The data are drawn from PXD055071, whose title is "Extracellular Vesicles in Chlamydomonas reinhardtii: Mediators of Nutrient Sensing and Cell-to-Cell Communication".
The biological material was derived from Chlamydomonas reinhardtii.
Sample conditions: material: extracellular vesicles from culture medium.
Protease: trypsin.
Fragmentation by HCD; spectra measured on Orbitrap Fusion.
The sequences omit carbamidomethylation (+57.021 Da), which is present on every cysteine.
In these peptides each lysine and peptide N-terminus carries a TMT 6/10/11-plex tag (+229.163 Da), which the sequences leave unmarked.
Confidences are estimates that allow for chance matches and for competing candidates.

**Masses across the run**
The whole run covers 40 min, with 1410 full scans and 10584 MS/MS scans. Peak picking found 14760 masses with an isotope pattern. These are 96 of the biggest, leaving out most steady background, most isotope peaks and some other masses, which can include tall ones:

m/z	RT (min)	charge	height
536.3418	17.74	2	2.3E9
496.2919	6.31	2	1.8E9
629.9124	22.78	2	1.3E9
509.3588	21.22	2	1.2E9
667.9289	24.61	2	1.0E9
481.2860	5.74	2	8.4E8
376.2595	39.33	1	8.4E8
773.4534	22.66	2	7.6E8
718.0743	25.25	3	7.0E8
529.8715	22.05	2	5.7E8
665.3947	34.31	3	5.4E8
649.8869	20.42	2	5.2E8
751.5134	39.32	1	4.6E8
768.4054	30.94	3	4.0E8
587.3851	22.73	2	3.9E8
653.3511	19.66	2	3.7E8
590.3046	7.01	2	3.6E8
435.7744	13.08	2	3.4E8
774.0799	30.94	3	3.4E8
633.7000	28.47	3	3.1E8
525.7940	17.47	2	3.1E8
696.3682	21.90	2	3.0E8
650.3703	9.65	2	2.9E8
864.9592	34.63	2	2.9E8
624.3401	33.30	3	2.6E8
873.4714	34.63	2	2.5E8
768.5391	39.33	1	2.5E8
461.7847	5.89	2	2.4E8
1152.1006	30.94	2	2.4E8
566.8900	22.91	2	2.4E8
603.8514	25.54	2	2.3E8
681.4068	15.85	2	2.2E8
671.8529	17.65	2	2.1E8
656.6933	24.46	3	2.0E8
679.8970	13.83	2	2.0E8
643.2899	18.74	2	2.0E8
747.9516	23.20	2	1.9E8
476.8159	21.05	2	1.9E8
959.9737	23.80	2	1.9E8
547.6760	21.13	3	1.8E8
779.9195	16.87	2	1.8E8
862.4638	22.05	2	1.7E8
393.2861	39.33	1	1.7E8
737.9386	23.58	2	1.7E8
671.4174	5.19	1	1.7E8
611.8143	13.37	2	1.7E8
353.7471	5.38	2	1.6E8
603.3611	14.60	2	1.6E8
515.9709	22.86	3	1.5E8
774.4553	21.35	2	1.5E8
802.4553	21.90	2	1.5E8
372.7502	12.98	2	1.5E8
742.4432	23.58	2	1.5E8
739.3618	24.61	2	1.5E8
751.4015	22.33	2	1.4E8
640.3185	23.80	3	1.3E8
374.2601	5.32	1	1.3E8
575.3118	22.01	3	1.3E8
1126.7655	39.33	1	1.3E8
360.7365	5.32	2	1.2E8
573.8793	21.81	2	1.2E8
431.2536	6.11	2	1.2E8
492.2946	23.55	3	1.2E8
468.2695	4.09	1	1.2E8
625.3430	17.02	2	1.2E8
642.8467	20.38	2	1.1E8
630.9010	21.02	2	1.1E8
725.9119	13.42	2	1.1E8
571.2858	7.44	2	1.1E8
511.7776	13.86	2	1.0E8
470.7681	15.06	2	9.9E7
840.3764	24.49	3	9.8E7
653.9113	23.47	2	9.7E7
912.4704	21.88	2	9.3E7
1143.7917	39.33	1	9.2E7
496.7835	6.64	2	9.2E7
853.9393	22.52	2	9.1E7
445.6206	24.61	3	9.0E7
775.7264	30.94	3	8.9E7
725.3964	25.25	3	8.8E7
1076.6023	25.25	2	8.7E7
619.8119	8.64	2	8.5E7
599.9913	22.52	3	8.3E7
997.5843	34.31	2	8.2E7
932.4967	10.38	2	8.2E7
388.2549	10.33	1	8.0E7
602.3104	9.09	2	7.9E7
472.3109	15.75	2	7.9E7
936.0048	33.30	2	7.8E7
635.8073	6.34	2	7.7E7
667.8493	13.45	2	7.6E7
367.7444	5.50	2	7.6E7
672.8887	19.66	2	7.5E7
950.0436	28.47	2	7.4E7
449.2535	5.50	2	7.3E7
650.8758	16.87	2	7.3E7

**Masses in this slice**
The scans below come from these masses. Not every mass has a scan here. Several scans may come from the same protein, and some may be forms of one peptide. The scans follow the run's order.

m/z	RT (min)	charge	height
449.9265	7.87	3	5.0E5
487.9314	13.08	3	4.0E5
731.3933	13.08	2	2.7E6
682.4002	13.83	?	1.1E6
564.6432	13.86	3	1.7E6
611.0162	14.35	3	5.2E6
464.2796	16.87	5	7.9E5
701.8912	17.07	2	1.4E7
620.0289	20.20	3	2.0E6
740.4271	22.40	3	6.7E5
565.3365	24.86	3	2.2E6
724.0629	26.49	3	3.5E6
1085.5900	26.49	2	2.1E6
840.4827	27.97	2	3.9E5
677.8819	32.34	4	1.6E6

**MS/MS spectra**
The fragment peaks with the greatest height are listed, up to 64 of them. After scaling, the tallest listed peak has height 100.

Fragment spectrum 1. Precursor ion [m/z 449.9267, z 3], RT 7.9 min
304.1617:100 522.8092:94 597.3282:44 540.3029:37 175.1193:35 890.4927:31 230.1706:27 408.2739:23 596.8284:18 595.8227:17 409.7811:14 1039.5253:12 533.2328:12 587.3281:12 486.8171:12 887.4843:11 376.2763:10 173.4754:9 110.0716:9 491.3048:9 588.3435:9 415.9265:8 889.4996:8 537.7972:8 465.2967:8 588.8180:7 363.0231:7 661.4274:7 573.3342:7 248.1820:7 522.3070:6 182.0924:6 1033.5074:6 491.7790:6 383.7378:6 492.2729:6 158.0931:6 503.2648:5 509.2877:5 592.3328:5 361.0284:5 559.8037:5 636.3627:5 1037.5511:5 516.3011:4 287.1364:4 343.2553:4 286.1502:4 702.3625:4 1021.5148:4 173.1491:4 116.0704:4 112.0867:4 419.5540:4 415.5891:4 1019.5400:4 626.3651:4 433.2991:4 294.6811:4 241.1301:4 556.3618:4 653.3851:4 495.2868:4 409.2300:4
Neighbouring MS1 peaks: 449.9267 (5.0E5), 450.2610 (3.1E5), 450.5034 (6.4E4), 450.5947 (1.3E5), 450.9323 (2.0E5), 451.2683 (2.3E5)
ID: IKDNDER
Probability correct: 95%
What each peak is: 304.1617 [y2]; 522.8092 [b5 2+]; 175.1193 [y1]; 230.1706 [tag ion]; 408.2739 [b3 2+]; 533.2328 [y4]; 587.3281 [b6 2+]; 465.2967 [b4 2+]; 158.0931 [y1-NH3]; 503.2648 [y6 2+]; 287.1364 [y2-NH3]; 343.2553 [b1]; 286.1502 [y2-H2O]; 702.3625 [internal KDND]; 112.0867 [imm(R-NH3)]

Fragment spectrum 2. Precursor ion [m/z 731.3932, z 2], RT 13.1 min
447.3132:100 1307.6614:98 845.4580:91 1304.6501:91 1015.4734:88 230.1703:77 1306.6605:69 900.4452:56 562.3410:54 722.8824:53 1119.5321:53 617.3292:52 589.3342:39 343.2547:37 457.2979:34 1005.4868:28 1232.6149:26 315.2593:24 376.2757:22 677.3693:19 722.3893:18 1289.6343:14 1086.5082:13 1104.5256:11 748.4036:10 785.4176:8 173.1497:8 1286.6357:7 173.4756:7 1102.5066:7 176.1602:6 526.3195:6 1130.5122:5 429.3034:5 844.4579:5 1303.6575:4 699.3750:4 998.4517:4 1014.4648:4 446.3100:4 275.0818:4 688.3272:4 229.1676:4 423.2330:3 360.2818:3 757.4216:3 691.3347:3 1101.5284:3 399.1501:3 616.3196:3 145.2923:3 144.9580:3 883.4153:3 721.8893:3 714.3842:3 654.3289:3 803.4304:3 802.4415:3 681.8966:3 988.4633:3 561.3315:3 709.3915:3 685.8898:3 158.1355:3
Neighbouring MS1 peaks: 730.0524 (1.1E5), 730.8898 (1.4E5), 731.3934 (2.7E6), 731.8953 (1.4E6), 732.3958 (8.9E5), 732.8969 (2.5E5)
ID: LNCPADDAK
Probability correct: 99%
What each peak is: 447.3132 [y2]; 845.4580 [y6]; 1015.4734 [b7]; 230.1703 [tag ion]; 900.4452 [b6]; 562.3410 [y3]; 722.8824 [prec-NH3 2+]; 1119.5321 [y8]; 617.3292 [b3]; 589.3342 [a3]; 343.2547 [b1]; 457.2979 [b2]; 1005.4868 [y7]; 315.2593 [a1]; 376.2757 [y1]; 677.3693 [y4]; 722.3893 [prec-H2O 2+]; 1086.5082 [b8]; 748.4036 [y5]; 785.4176 [b5]; 1102.5066 [y8-NH3]; 429.3034 [a2]; 998.4517 [b7-NH3]; 275.0818 [internal NC]; 423.2330 [y6 2+]; 757.4216 [a5]; 1101.5284 [y8-H2O]; 399.1501 [internal PADD]; 883.4153 [b6-NH3]; 714.3842 [b4]; 988.4633 [y7-NH3]

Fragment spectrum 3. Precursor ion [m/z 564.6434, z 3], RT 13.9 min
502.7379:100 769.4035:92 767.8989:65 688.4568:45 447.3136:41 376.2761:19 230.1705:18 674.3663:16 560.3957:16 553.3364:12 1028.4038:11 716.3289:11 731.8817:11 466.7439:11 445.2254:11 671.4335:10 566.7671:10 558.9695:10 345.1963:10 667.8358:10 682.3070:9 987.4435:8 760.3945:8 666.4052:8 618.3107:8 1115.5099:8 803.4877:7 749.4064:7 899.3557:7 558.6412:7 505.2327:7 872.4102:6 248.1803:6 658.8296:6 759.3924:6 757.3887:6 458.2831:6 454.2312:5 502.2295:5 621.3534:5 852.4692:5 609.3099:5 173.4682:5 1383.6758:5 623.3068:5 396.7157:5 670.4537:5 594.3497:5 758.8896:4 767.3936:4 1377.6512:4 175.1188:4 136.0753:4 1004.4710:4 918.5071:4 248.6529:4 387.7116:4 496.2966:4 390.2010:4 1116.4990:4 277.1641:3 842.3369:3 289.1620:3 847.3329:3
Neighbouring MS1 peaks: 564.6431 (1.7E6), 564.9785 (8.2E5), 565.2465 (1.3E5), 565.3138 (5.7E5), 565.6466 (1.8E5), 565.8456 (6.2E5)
ID: DCLRDDQIAK
Probability correct: 99%
What each peak is: 502.7379 [b6 2+]; 688.4568 [y4]; 447.3136 [y2]; 376.2761 [y1]; 230.1705 [tag ion]; 674.3663 [y9 2+]; 560.3957 [y3]; 445.2254 [b5 2+]; 671.4335 [y4-NH3]; 566.7671 [b7 2+]; 558.9695 [prec-NH3 3+]; 345.1963 [b1]; 987.4435 [b6-NH3]; 618.3107 [b3]; 1115.5099 [b7-NH3]; 803.4877 [y5]; 558.6412 [prec-H2O 3+]; 505.2327 [b2]; 872.4102 [b5-NH3]; 658.8296 [b9 2+]; 757.3887 [b4-NH3]; 623.3068 [b8 2+]; 594.3497 [y8 2+]; 1004.4710 [b6]; 918.5071 [y6]; 387.7116 [b4 2+]
Probably co-isolated: CYECGEIGHIAR (3+, m/z 565.27): 175.1188 [y1]; 496.2966 [y4]; 666.4052 [y6]; 682.3070 [b3]; 842.3369 [b4]; 852.4692 [y8]; 899.3557 [b5]; 1028.4038 [b6]

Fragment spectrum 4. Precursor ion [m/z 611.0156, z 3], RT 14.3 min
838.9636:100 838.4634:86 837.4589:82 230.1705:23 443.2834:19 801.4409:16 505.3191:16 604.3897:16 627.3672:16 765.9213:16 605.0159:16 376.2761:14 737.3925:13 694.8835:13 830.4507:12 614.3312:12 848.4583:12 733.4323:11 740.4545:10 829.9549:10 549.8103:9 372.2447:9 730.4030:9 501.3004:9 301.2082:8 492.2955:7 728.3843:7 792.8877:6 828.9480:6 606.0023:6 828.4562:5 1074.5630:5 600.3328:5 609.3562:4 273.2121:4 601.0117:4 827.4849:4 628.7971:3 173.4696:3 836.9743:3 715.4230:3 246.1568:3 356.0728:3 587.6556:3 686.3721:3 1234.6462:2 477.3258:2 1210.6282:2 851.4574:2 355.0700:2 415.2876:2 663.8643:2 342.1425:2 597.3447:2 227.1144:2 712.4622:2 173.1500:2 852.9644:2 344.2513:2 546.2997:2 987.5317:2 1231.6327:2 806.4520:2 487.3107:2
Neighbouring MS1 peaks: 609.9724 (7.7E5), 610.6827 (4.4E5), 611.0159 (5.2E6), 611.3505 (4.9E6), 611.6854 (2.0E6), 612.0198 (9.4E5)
ID: AAAPSISRDEVEK
Probability correct: 99%
What each peak is: 230.1705 [tag ion]; 443.2834 [b3]; 505.3191 [y2]; 604.3897 [y3]; 627.3672 [b5]; 765.9213 [y12 2+]; 605.0159 [prec-H2O 3+]; 376.2761 [y1]; 694.8835 [y10 2+]; 830.4507 [y5-H2O]; 614.3312 [b10 2+]; 848.4583 [y5]; 733.4323 [y4]; 740.4545 [b6]; 549.8103 [b9 2+]; 372.2447 [b2]; 730.4030 [y11 2+]; 301.2082 [b1]; 492.2955 [b8 2+]; 728.3843 [b12 2+]; 1074.5630 [y7-NH3]; 609.3562 [b5-H2O]; 273.2121 [a1]; 827.4849 [b7]; 715.4230 [y4-H2O]; 686.3721 [y10-NH3 2+]; 1210.6282 [b10-NH3]; 415.2876 [a3]; 663.8643 [b11 2+]; 712.4622 [a6]; 344.2513 [a2]; 546.2997 [y7 2+]; 987.5317 [y6-NH3]; 487.3107 [y2-H2O]

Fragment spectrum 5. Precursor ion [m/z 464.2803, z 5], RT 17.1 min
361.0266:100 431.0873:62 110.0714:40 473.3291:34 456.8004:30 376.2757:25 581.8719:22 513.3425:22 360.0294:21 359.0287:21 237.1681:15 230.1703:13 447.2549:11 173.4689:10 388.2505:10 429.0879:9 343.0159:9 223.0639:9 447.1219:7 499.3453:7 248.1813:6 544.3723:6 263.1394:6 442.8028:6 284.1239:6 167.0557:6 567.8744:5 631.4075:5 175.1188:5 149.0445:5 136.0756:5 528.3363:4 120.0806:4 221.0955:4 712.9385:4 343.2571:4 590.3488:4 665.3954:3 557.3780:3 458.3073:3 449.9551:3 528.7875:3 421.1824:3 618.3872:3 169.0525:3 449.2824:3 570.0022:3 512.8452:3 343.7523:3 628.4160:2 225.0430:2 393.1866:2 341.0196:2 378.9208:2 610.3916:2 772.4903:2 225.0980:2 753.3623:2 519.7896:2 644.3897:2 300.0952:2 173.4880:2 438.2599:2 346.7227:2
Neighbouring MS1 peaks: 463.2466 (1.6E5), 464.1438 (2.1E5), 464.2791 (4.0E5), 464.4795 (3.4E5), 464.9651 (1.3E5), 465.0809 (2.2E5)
ID: VKPEIHVYPADHPK
Probability correct: 99%
What each peak is: 110.0714 [imm(H)]; 473.3291 [y2]; 456.8004 [b4 2+]; 376.2757 [y1]; 581.8719 [b6 2+]; 513.3425 [b5 2+]; 237.1681 [y2 2+]; 230.1703 [tag ion]; 447.2549 [y6 2+]; 388.2505 [b6 3+]; 284.1239 [internal PAD]; 631.4075 [b7 2+]; 136.0756 [imm(Y)]; 712.9385 [b8 2+]; 528.7875 [y7 2+]; 421.1824 [internal PADH]; 570.0022 [b11 3+]; 343.7523 [b2 2+]; 610.3916 [y3]

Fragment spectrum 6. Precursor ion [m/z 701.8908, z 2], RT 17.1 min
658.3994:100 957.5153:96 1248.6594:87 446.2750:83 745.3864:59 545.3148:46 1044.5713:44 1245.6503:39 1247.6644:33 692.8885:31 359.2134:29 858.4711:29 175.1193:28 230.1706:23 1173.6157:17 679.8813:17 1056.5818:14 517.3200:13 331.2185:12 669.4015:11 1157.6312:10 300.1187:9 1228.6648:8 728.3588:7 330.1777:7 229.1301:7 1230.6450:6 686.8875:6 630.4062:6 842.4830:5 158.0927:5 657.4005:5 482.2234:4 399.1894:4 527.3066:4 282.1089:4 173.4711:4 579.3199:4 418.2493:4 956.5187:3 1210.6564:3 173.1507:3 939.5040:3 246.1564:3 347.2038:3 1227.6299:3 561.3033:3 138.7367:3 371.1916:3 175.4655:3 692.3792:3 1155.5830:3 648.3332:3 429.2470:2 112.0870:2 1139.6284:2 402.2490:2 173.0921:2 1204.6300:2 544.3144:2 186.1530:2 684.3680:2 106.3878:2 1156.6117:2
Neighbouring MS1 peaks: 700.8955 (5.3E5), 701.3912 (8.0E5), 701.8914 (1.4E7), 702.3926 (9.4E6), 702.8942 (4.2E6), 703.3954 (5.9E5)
ID: ESVLPSDVTAR
Probability correct: 99%
What each peak is: 658.3994 [b4]; 957.5153 [b7]; 446.2750 [y4]; 745.3864 [y7]; 545.3148 [b3]; 1044.5713 [y10]; 692.8885 [prec-H2O 2+]; 359.2134 [b1]; 858.4711 [y8]; 175.1193 [y1]; 230.1706 [tag ion]; 1056.5818 [b8]; 517.3200 [a3]; 331.2185 [a1]; 1157.6312 [b9]; 300.1187 [internal PSD]; 1228.6648 [b10]; 728.3588 [y7-NH3]; 330.1777 [y3-NH3]; 229.1301 [y2-NH3]; 630.4062 [a4]; 842.4830 [b6]; 158.0927 [y1-NH3]; 399.1894 [internal PSDV]; 527.3066 [b3-H2O]; 282.1089 [internal PSD-H2O]; 418.2493 [a2]; 1210.6564 [b10-H2O]; 939.5040 [b7-H2O]; 246.1564 [y2]; 347.2038 [y3]; 561.3033 [y5]; 648.3332 [y6]; 429.2470 [y4-NH3]; 112.0870 [imm(R-NH3)]; 1139.6284 [b9-H2O]; 173.0921 [internal TA]

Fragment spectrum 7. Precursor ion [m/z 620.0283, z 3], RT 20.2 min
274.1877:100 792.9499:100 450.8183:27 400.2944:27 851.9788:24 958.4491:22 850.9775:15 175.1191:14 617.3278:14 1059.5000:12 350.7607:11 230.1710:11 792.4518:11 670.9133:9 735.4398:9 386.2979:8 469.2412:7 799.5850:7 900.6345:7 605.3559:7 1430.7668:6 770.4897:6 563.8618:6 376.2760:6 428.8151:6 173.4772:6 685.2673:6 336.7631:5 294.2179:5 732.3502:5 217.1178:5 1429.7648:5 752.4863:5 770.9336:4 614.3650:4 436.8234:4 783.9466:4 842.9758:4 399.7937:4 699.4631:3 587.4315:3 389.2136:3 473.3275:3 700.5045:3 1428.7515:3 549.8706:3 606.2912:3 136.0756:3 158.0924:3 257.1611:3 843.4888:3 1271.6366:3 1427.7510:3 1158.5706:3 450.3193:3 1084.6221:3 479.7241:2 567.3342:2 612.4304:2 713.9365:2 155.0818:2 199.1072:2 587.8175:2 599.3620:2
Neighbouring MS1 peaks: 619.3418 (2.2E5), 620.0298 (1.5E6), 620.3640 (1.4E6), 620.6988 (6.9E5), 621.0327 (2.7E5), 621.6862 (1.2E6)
ID: KLVTPEDVEDVR
Probability correct: 99%
What each peak is: 274.1877 [y2]; 792.9499 [b10 2+]; 450.8183 [b4 2+]; 400.2944 [b3 2+]; 958.4491 [y8]; 175.1191 [y1]; 617.3278 [y5]; 1059.5000 [y9]; 350.7607 [b2 2+]; 230.1710 [tag ion]; 670.9133 [b8 2+]; 735.4398 [b9 2+]; 799.5850 [b3]; 900.6345 [b4]; 563.8618 [b6 2+]; 685.2673 [internal PEDVED]; 294.2179 [b1 2+]; 732.3502 [y6]; 783.9466 [b10-H2O 2+]; 587.4315 [b1]; 389.2136 [y3]; 700.5045 [b2]; 158.0924 [y1-NH3]; 257.1611 [y2-NH3]; 1271.6366 [y11]; 1158.5706 [y10]; 479.7241 [y8 2+]; 199.1072 [internal TP]

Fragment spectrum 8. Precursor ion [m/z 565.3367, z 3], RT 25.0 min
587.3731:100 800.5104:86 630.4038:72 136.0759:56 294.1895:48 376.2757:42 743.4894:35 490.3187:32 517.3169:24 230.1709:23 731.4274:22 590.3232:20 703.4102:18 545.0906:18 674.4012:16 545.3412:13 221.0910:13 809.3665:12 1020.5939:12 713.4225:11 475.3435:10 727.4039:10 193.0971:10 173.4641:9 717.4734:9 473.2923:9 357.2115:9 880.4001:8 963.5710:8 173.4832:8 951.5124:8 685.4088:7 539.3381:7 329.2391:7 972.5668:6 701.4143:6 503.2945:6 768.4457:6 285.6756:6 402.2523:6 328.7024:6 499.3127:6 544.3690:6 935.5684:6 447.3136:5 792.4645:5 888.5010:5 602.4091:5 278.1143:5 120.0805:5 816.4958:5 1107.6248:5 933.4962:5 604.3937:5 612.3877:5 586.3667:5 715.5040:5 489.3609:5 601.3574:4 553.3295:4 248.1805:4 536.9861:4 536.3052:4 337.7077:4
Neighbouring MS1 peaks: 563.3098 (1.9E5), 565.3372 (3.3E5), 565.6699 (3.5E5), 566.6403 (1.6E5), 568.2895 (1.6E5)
ID: VSTLIGYGSPNK
Probability correct: 99%
What each peak is: 587.3731 [y3]; 800.5104 [b6]; 630.4038 [b4]; 136.0759 [imm(Y)]; 294.1895 [y3 2+]; 376.2757 [y1]; 743.4894 [b5]; 490.3187 [y2]; 517.3169 [b3]; 230.1709 [tag ion]; 731.4274 [y5]; 674.4012 [y4]; 221.0910 [internal GY]; 1020.5939 [b8]; 713.4225 [y5-H2O]; 193.0971 [internal GY-CO]; 473.2923 [y2-NH3]; 357.2115 [y5-H2O 2+]; 963.5710 [b7]; 951.5124 [y7]; 329.2391 [b1]; 285.6756 [y3-NH3 2+]; 328.7024 [y4-H2O 2+]; 499.3127 [b3-H2O]; 602.4091 [a4]; 278.1143 [internal GYG]; 1107.6248 [b9]; 933.4962 [y7-H2O]; 612.3877 [b4-H2O]; 337.7077 [y4 2+]

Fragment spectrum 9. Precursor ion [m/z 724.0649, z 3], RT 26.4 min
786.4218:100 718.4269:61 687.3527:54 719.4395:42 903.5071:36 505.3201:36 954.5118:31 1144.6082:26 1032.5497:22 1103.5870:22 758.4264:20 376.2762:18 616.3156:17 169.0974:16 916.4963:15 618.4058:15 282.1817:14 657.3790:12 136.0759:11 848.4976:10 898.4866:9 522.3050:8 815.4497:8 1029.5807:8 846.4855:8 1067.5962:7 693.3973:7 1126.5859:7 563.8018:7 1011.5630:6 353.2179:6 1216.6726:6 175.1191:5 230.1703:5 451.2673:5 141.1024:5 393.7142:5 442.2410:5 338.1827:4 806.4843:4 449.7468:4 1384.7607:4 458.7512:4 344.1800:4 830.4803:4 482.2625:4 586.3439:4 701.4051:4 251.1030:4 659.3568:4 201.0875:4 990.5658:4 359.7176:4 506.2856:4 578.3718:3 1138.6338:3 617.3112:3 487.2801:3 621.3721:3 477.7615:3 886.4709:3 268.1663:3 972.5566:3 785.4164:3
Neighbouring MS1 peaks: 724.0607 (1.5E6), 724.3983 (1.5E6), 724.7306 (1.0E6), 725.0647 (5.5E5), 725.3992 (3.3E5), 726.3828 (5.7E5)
ID: EQEAVPALAEGQPVALYR
Probability correct: 99%
What each peak is: 786.4218 [b5]; 718.4269 [y6]; 687.3527 [b4]; 903.5071 [y8]; 954.5118 [b7]; 1032.5497 [y9]; 1103.5870 [y10]; 758.4264 [a5]; 616.3156 [b3]; 169.0974 [internal PA]; 282.1817 [internal PAL]; 136.0759 [imm(Y)]; 522.3050 [y4]; 846.4855 [y7]; 1067.5962 [b8]; 353.2179 [internal PALA]; 1216.6726 [y11]; 175.1191 [y1]; 230.1703 [tag ion]; 451.2673 [y3]; 141.1024 [internal PA-CO]; 338.1827 [y2]; 1384.7607 [y13]; 482.2625 [internal PALAE]; 701.4051 [y6-NH3]; 659.3568 [a4]; 201.0875 [internal EA]; 359.7176 [y6 2+]; 1138.6338 [b9]; 621.3721 [y5]; 268.1663 [internal AVP]

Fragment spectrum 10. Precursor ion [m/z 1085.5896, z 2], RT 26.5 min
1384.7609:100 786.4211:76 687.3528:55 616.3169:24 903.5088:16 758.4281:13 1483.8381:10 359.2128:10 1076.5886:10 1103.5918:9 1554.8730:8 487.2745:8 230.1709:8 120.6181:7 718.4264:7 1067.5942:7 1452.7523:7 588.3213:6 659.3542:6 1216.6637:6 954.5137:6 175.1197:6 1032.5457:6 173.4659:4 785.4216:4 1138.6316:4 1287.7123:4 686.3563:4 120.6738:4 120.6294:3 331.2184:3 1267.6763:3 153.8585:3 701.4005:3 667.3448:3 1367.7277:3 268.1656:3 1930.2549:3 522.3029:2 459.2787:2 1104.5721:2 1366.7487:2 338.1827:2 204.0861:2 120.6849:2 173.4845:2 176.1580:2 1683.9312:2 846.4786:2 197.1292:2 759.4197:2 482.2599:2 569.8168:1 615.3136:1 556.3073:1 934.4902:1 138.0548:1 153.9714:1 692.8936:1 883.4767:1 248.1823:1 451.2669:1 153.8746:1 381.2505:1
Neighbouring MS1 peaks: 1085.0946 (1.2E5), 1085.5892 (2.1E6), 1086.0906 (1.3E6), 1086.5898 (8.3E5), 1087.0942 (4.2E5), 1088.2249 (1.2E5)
Same neutral mass as scan 9, in a different charge state and at about the same time. Shared peaks include that scan's y4, y6, y7, y8, y9, y10, y11 and y13.
ID: EQEAVPALAEGQPVALYR
Probability correct: 99%
What each peak is: 1384.7609 [y13]; 786.4211 [b5]; 687.3528 [b4]; 616.3169 [b3]; 903.5088 [y8]; 758.4281 [a5]; 1483.8381 [y14]; 359.2128 [b1]; 1076.5886 [prec-H2O 2+]; 1103.5918 [y10]; 1554.8730 [y15]; 487.2745 [b2]; 230.1709 [tag ion]; 718.4264 [y6]; 1067.5942 [b8]; 1452.7523 [b12]; 588.3213 [a3]; 659.3542 [a4]; 1216.6637 [y11]; 954.5137 [b7]; 175.1197 [y1]; 1032.5457 [y9]; 1138.6316 [b9]; 1287.7123 [y12]; 331.2184 [a1]; 1267.6763 [b10]; 701.4005 [y6-NH3]; 1367.7277 [y13-NH3]; 268.1656 [internal AVP]; 522.3029 [y4]; 459.2787 [a2]; 1366.7487 [y13-H2O]; 338.1827 [y2]; 1683.9312 [y16]; 846.4786 [y7]; 197.1292 [internal VP]; 482.2599 [internal PALAE]; 692.8936 [y13 2+]; 883.4767 [b6]; 451.2669 [y3]; 381.2505 [internal VPAL]

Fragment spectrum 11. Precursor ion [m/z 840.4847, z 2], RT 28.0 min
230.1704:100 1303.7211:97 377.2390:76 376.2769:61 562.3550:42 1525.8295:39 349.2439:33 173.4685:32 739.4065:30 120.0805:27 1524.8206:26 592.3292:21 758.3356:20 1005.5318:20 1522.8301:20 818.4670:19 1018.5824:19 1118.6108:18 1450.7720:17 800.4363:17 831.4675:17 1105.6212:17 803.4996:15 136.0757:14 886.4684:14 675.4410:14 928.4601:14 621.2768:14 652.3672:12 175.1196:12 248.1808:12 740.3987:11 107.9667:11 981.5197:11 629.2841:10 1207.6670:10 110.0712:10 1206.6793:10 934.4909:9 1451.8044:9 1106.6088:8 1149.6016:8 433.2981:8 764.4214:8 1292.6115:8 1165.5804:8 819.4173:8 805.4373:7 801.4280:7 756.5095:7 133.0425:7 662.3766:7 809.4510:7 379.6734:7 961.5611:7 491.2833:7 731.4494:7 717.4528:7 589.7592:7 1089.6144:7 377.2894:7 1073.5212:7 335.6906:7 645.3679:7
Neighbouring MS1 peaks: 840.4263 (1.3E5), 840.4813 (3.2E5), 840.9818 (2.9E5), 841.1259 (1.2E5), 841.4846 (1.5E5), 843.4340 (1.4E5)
ID: FPTSGGTGAIWK
Probability correct: 99%
What each peak is: 230.1704 [tag ion]; 1303.7211 [y11]; 377.2390 [b1]; 376.2769 [y1]; 562.3550 [y2]; 349.2439 [a1]; 120.0805 [imm(F)]; 1005.5318 [b9]; 1018.5824 [y8]; 1118.6108 [b10]; 831.4675 [prec-H2O 2+]; 1105.6212 [y9]; 803.4996 [y5]; 675.4410 [y3]; 652.3672 [y11 2+]; 1206.6793 [y10]; 934.4909 [b8]; 662.3766 [b4]; 961.5611 [y7]

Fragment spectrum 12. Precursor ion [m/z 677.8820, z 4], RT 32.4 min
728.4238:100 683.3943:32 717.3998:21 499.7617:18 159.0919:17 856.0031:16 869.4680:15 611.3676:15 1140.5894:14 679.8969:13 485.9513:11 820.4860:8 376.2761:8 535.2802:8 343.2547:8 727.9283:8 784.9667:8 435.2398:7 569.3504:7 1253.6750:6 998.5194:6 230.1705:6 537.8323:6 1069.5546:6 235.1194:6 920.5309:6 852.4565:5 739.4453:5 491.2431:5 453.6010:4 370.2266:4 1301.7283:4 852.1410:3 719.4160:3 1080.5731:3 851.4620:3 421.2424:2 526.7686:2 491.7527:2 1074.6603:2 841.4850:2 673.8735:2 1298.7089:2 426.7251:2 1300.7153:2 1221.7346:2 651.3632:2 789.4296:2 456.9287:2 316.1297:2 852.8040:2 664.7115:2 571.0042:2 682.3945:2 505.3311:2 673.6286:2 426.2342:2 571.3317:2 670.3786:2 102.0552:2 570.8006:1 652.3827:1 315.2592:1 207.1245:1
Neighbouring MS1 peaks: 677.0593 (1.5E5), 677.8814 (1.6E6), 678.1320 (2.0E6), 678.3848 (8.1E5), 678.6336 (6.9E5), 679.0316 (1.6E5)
ID: LPENWEAALPHFKPEDK
Probability correct: 99%
What each peak is: 728.4238 [y8 2+]; 683.3943 [b4]; 717.3998 [y4]; 159.0919 [imm(W)]; 856.0031 [y11 2+]; 869.4680 [b5]; 611.3676 [y6 2+]; 1140.5894 [b8]; 679.8969 [y7 2+]; 485.9513 [y8 3+]; 820.4860 [y10 2+]; 376.2761 [y1]; 343.2547 [b1]; 784.9667 [y9 2+]; 569.3504 [b3]; 1253.6750 [b9]; 998.5194 [b6]; 230.1705 [tag ion]; 537.8323 [y5 2+]; 1069.5546 [b7]; 235.1194 [internal PH]; 920.5309 [y12 2+]; 739.4453 [internal PHFK]; 453.6010 [y7 3+]; 719.4160 [y8-H2O 2+]; 851.4620 [b5-H2O]; 1074.6603 [y5]; 841.4850 [a5]; 673.8735 [prec-NH3 4+ isotope]; 1221.7346 [y6]; 789.4296 [y16 3+]; 316.1297 [internal WE]; 664.7115 [b13 3+]; 571.0042 [y11 3+]; 505.3311 [internal FK]; 673.6286 [prec-NH3 4+]; 102.0552 [imm(E)]; 315.2592 [a1]; 207.1245 [internal PH-CO]

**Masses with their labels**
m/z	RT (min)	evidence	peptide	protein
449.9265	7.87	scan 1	IKDNDER	Uncharacterized protein (A0A2K3CPK4)
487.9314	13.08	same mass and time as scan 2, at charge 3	LNCPADDAK	EZY10
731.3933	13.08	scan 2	LNCPADDAK	EZY10
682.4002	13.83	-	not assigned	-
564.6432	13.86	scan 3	DCLRDDQIAK	Uncharacterized protein (A0A2K3CPK4)
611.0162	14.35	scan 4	AAAPSISRDEVEK	transketolase (A8IAN1)
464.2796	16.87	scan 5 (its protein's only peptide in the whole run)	VKPEIHVYPADHPK	Uncharacterized protein (A8INR7) (rests on one peptide)
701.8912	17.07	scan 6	ESVLPSDVTAR	transketolase (A8IAN1)
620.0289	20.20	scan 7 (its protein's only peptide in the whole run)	KLVTPEDVEDVR	Calcium-dependent protein kinase (A0A2K3CND8) (rests on one peptide)
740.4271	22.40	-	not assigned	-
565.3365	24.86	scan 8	VSTLIGYGSPNK	transketolase (A8IAN1)
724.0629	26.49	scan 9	EQEAVPALAEGQPVALYR	Vta1/callose synthase N-terminal domain-containing protein (A0A2K3DVA8)
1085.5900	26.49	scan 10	EQEAVPALAEGQPVALYR	Vta1/callose synthase N-terminal domain-containing protein (A0A2K3DVA8)
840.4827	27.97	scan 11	FPTSGGTGAIWK	EZY10
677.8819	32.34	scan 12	LPENWEAALPHFKPEDK	transketolase (A8IAN1)

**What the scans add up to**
- Scans 1 and 3: 2 peptides of Uncharacterized protein (CHLRE_17g709950v5, A0A2K3CPK4). These scans cover residues 116-122 and 158-167 of its 382 residues.
- Scans 2 and 11: 2 peptides of Adrenodoxin reductase (EZY10, A2PZC1). These scans cover residues 211-222 and 329-337 of its 504 residues.
- Scans 4, 6, 8 and 12: 4 peptides of transketolase (CHLRE_02g080200v5, A8IAN1). These scans cover residues 45-57, 297-308, 388-404 and 651-661 of its 718 residues.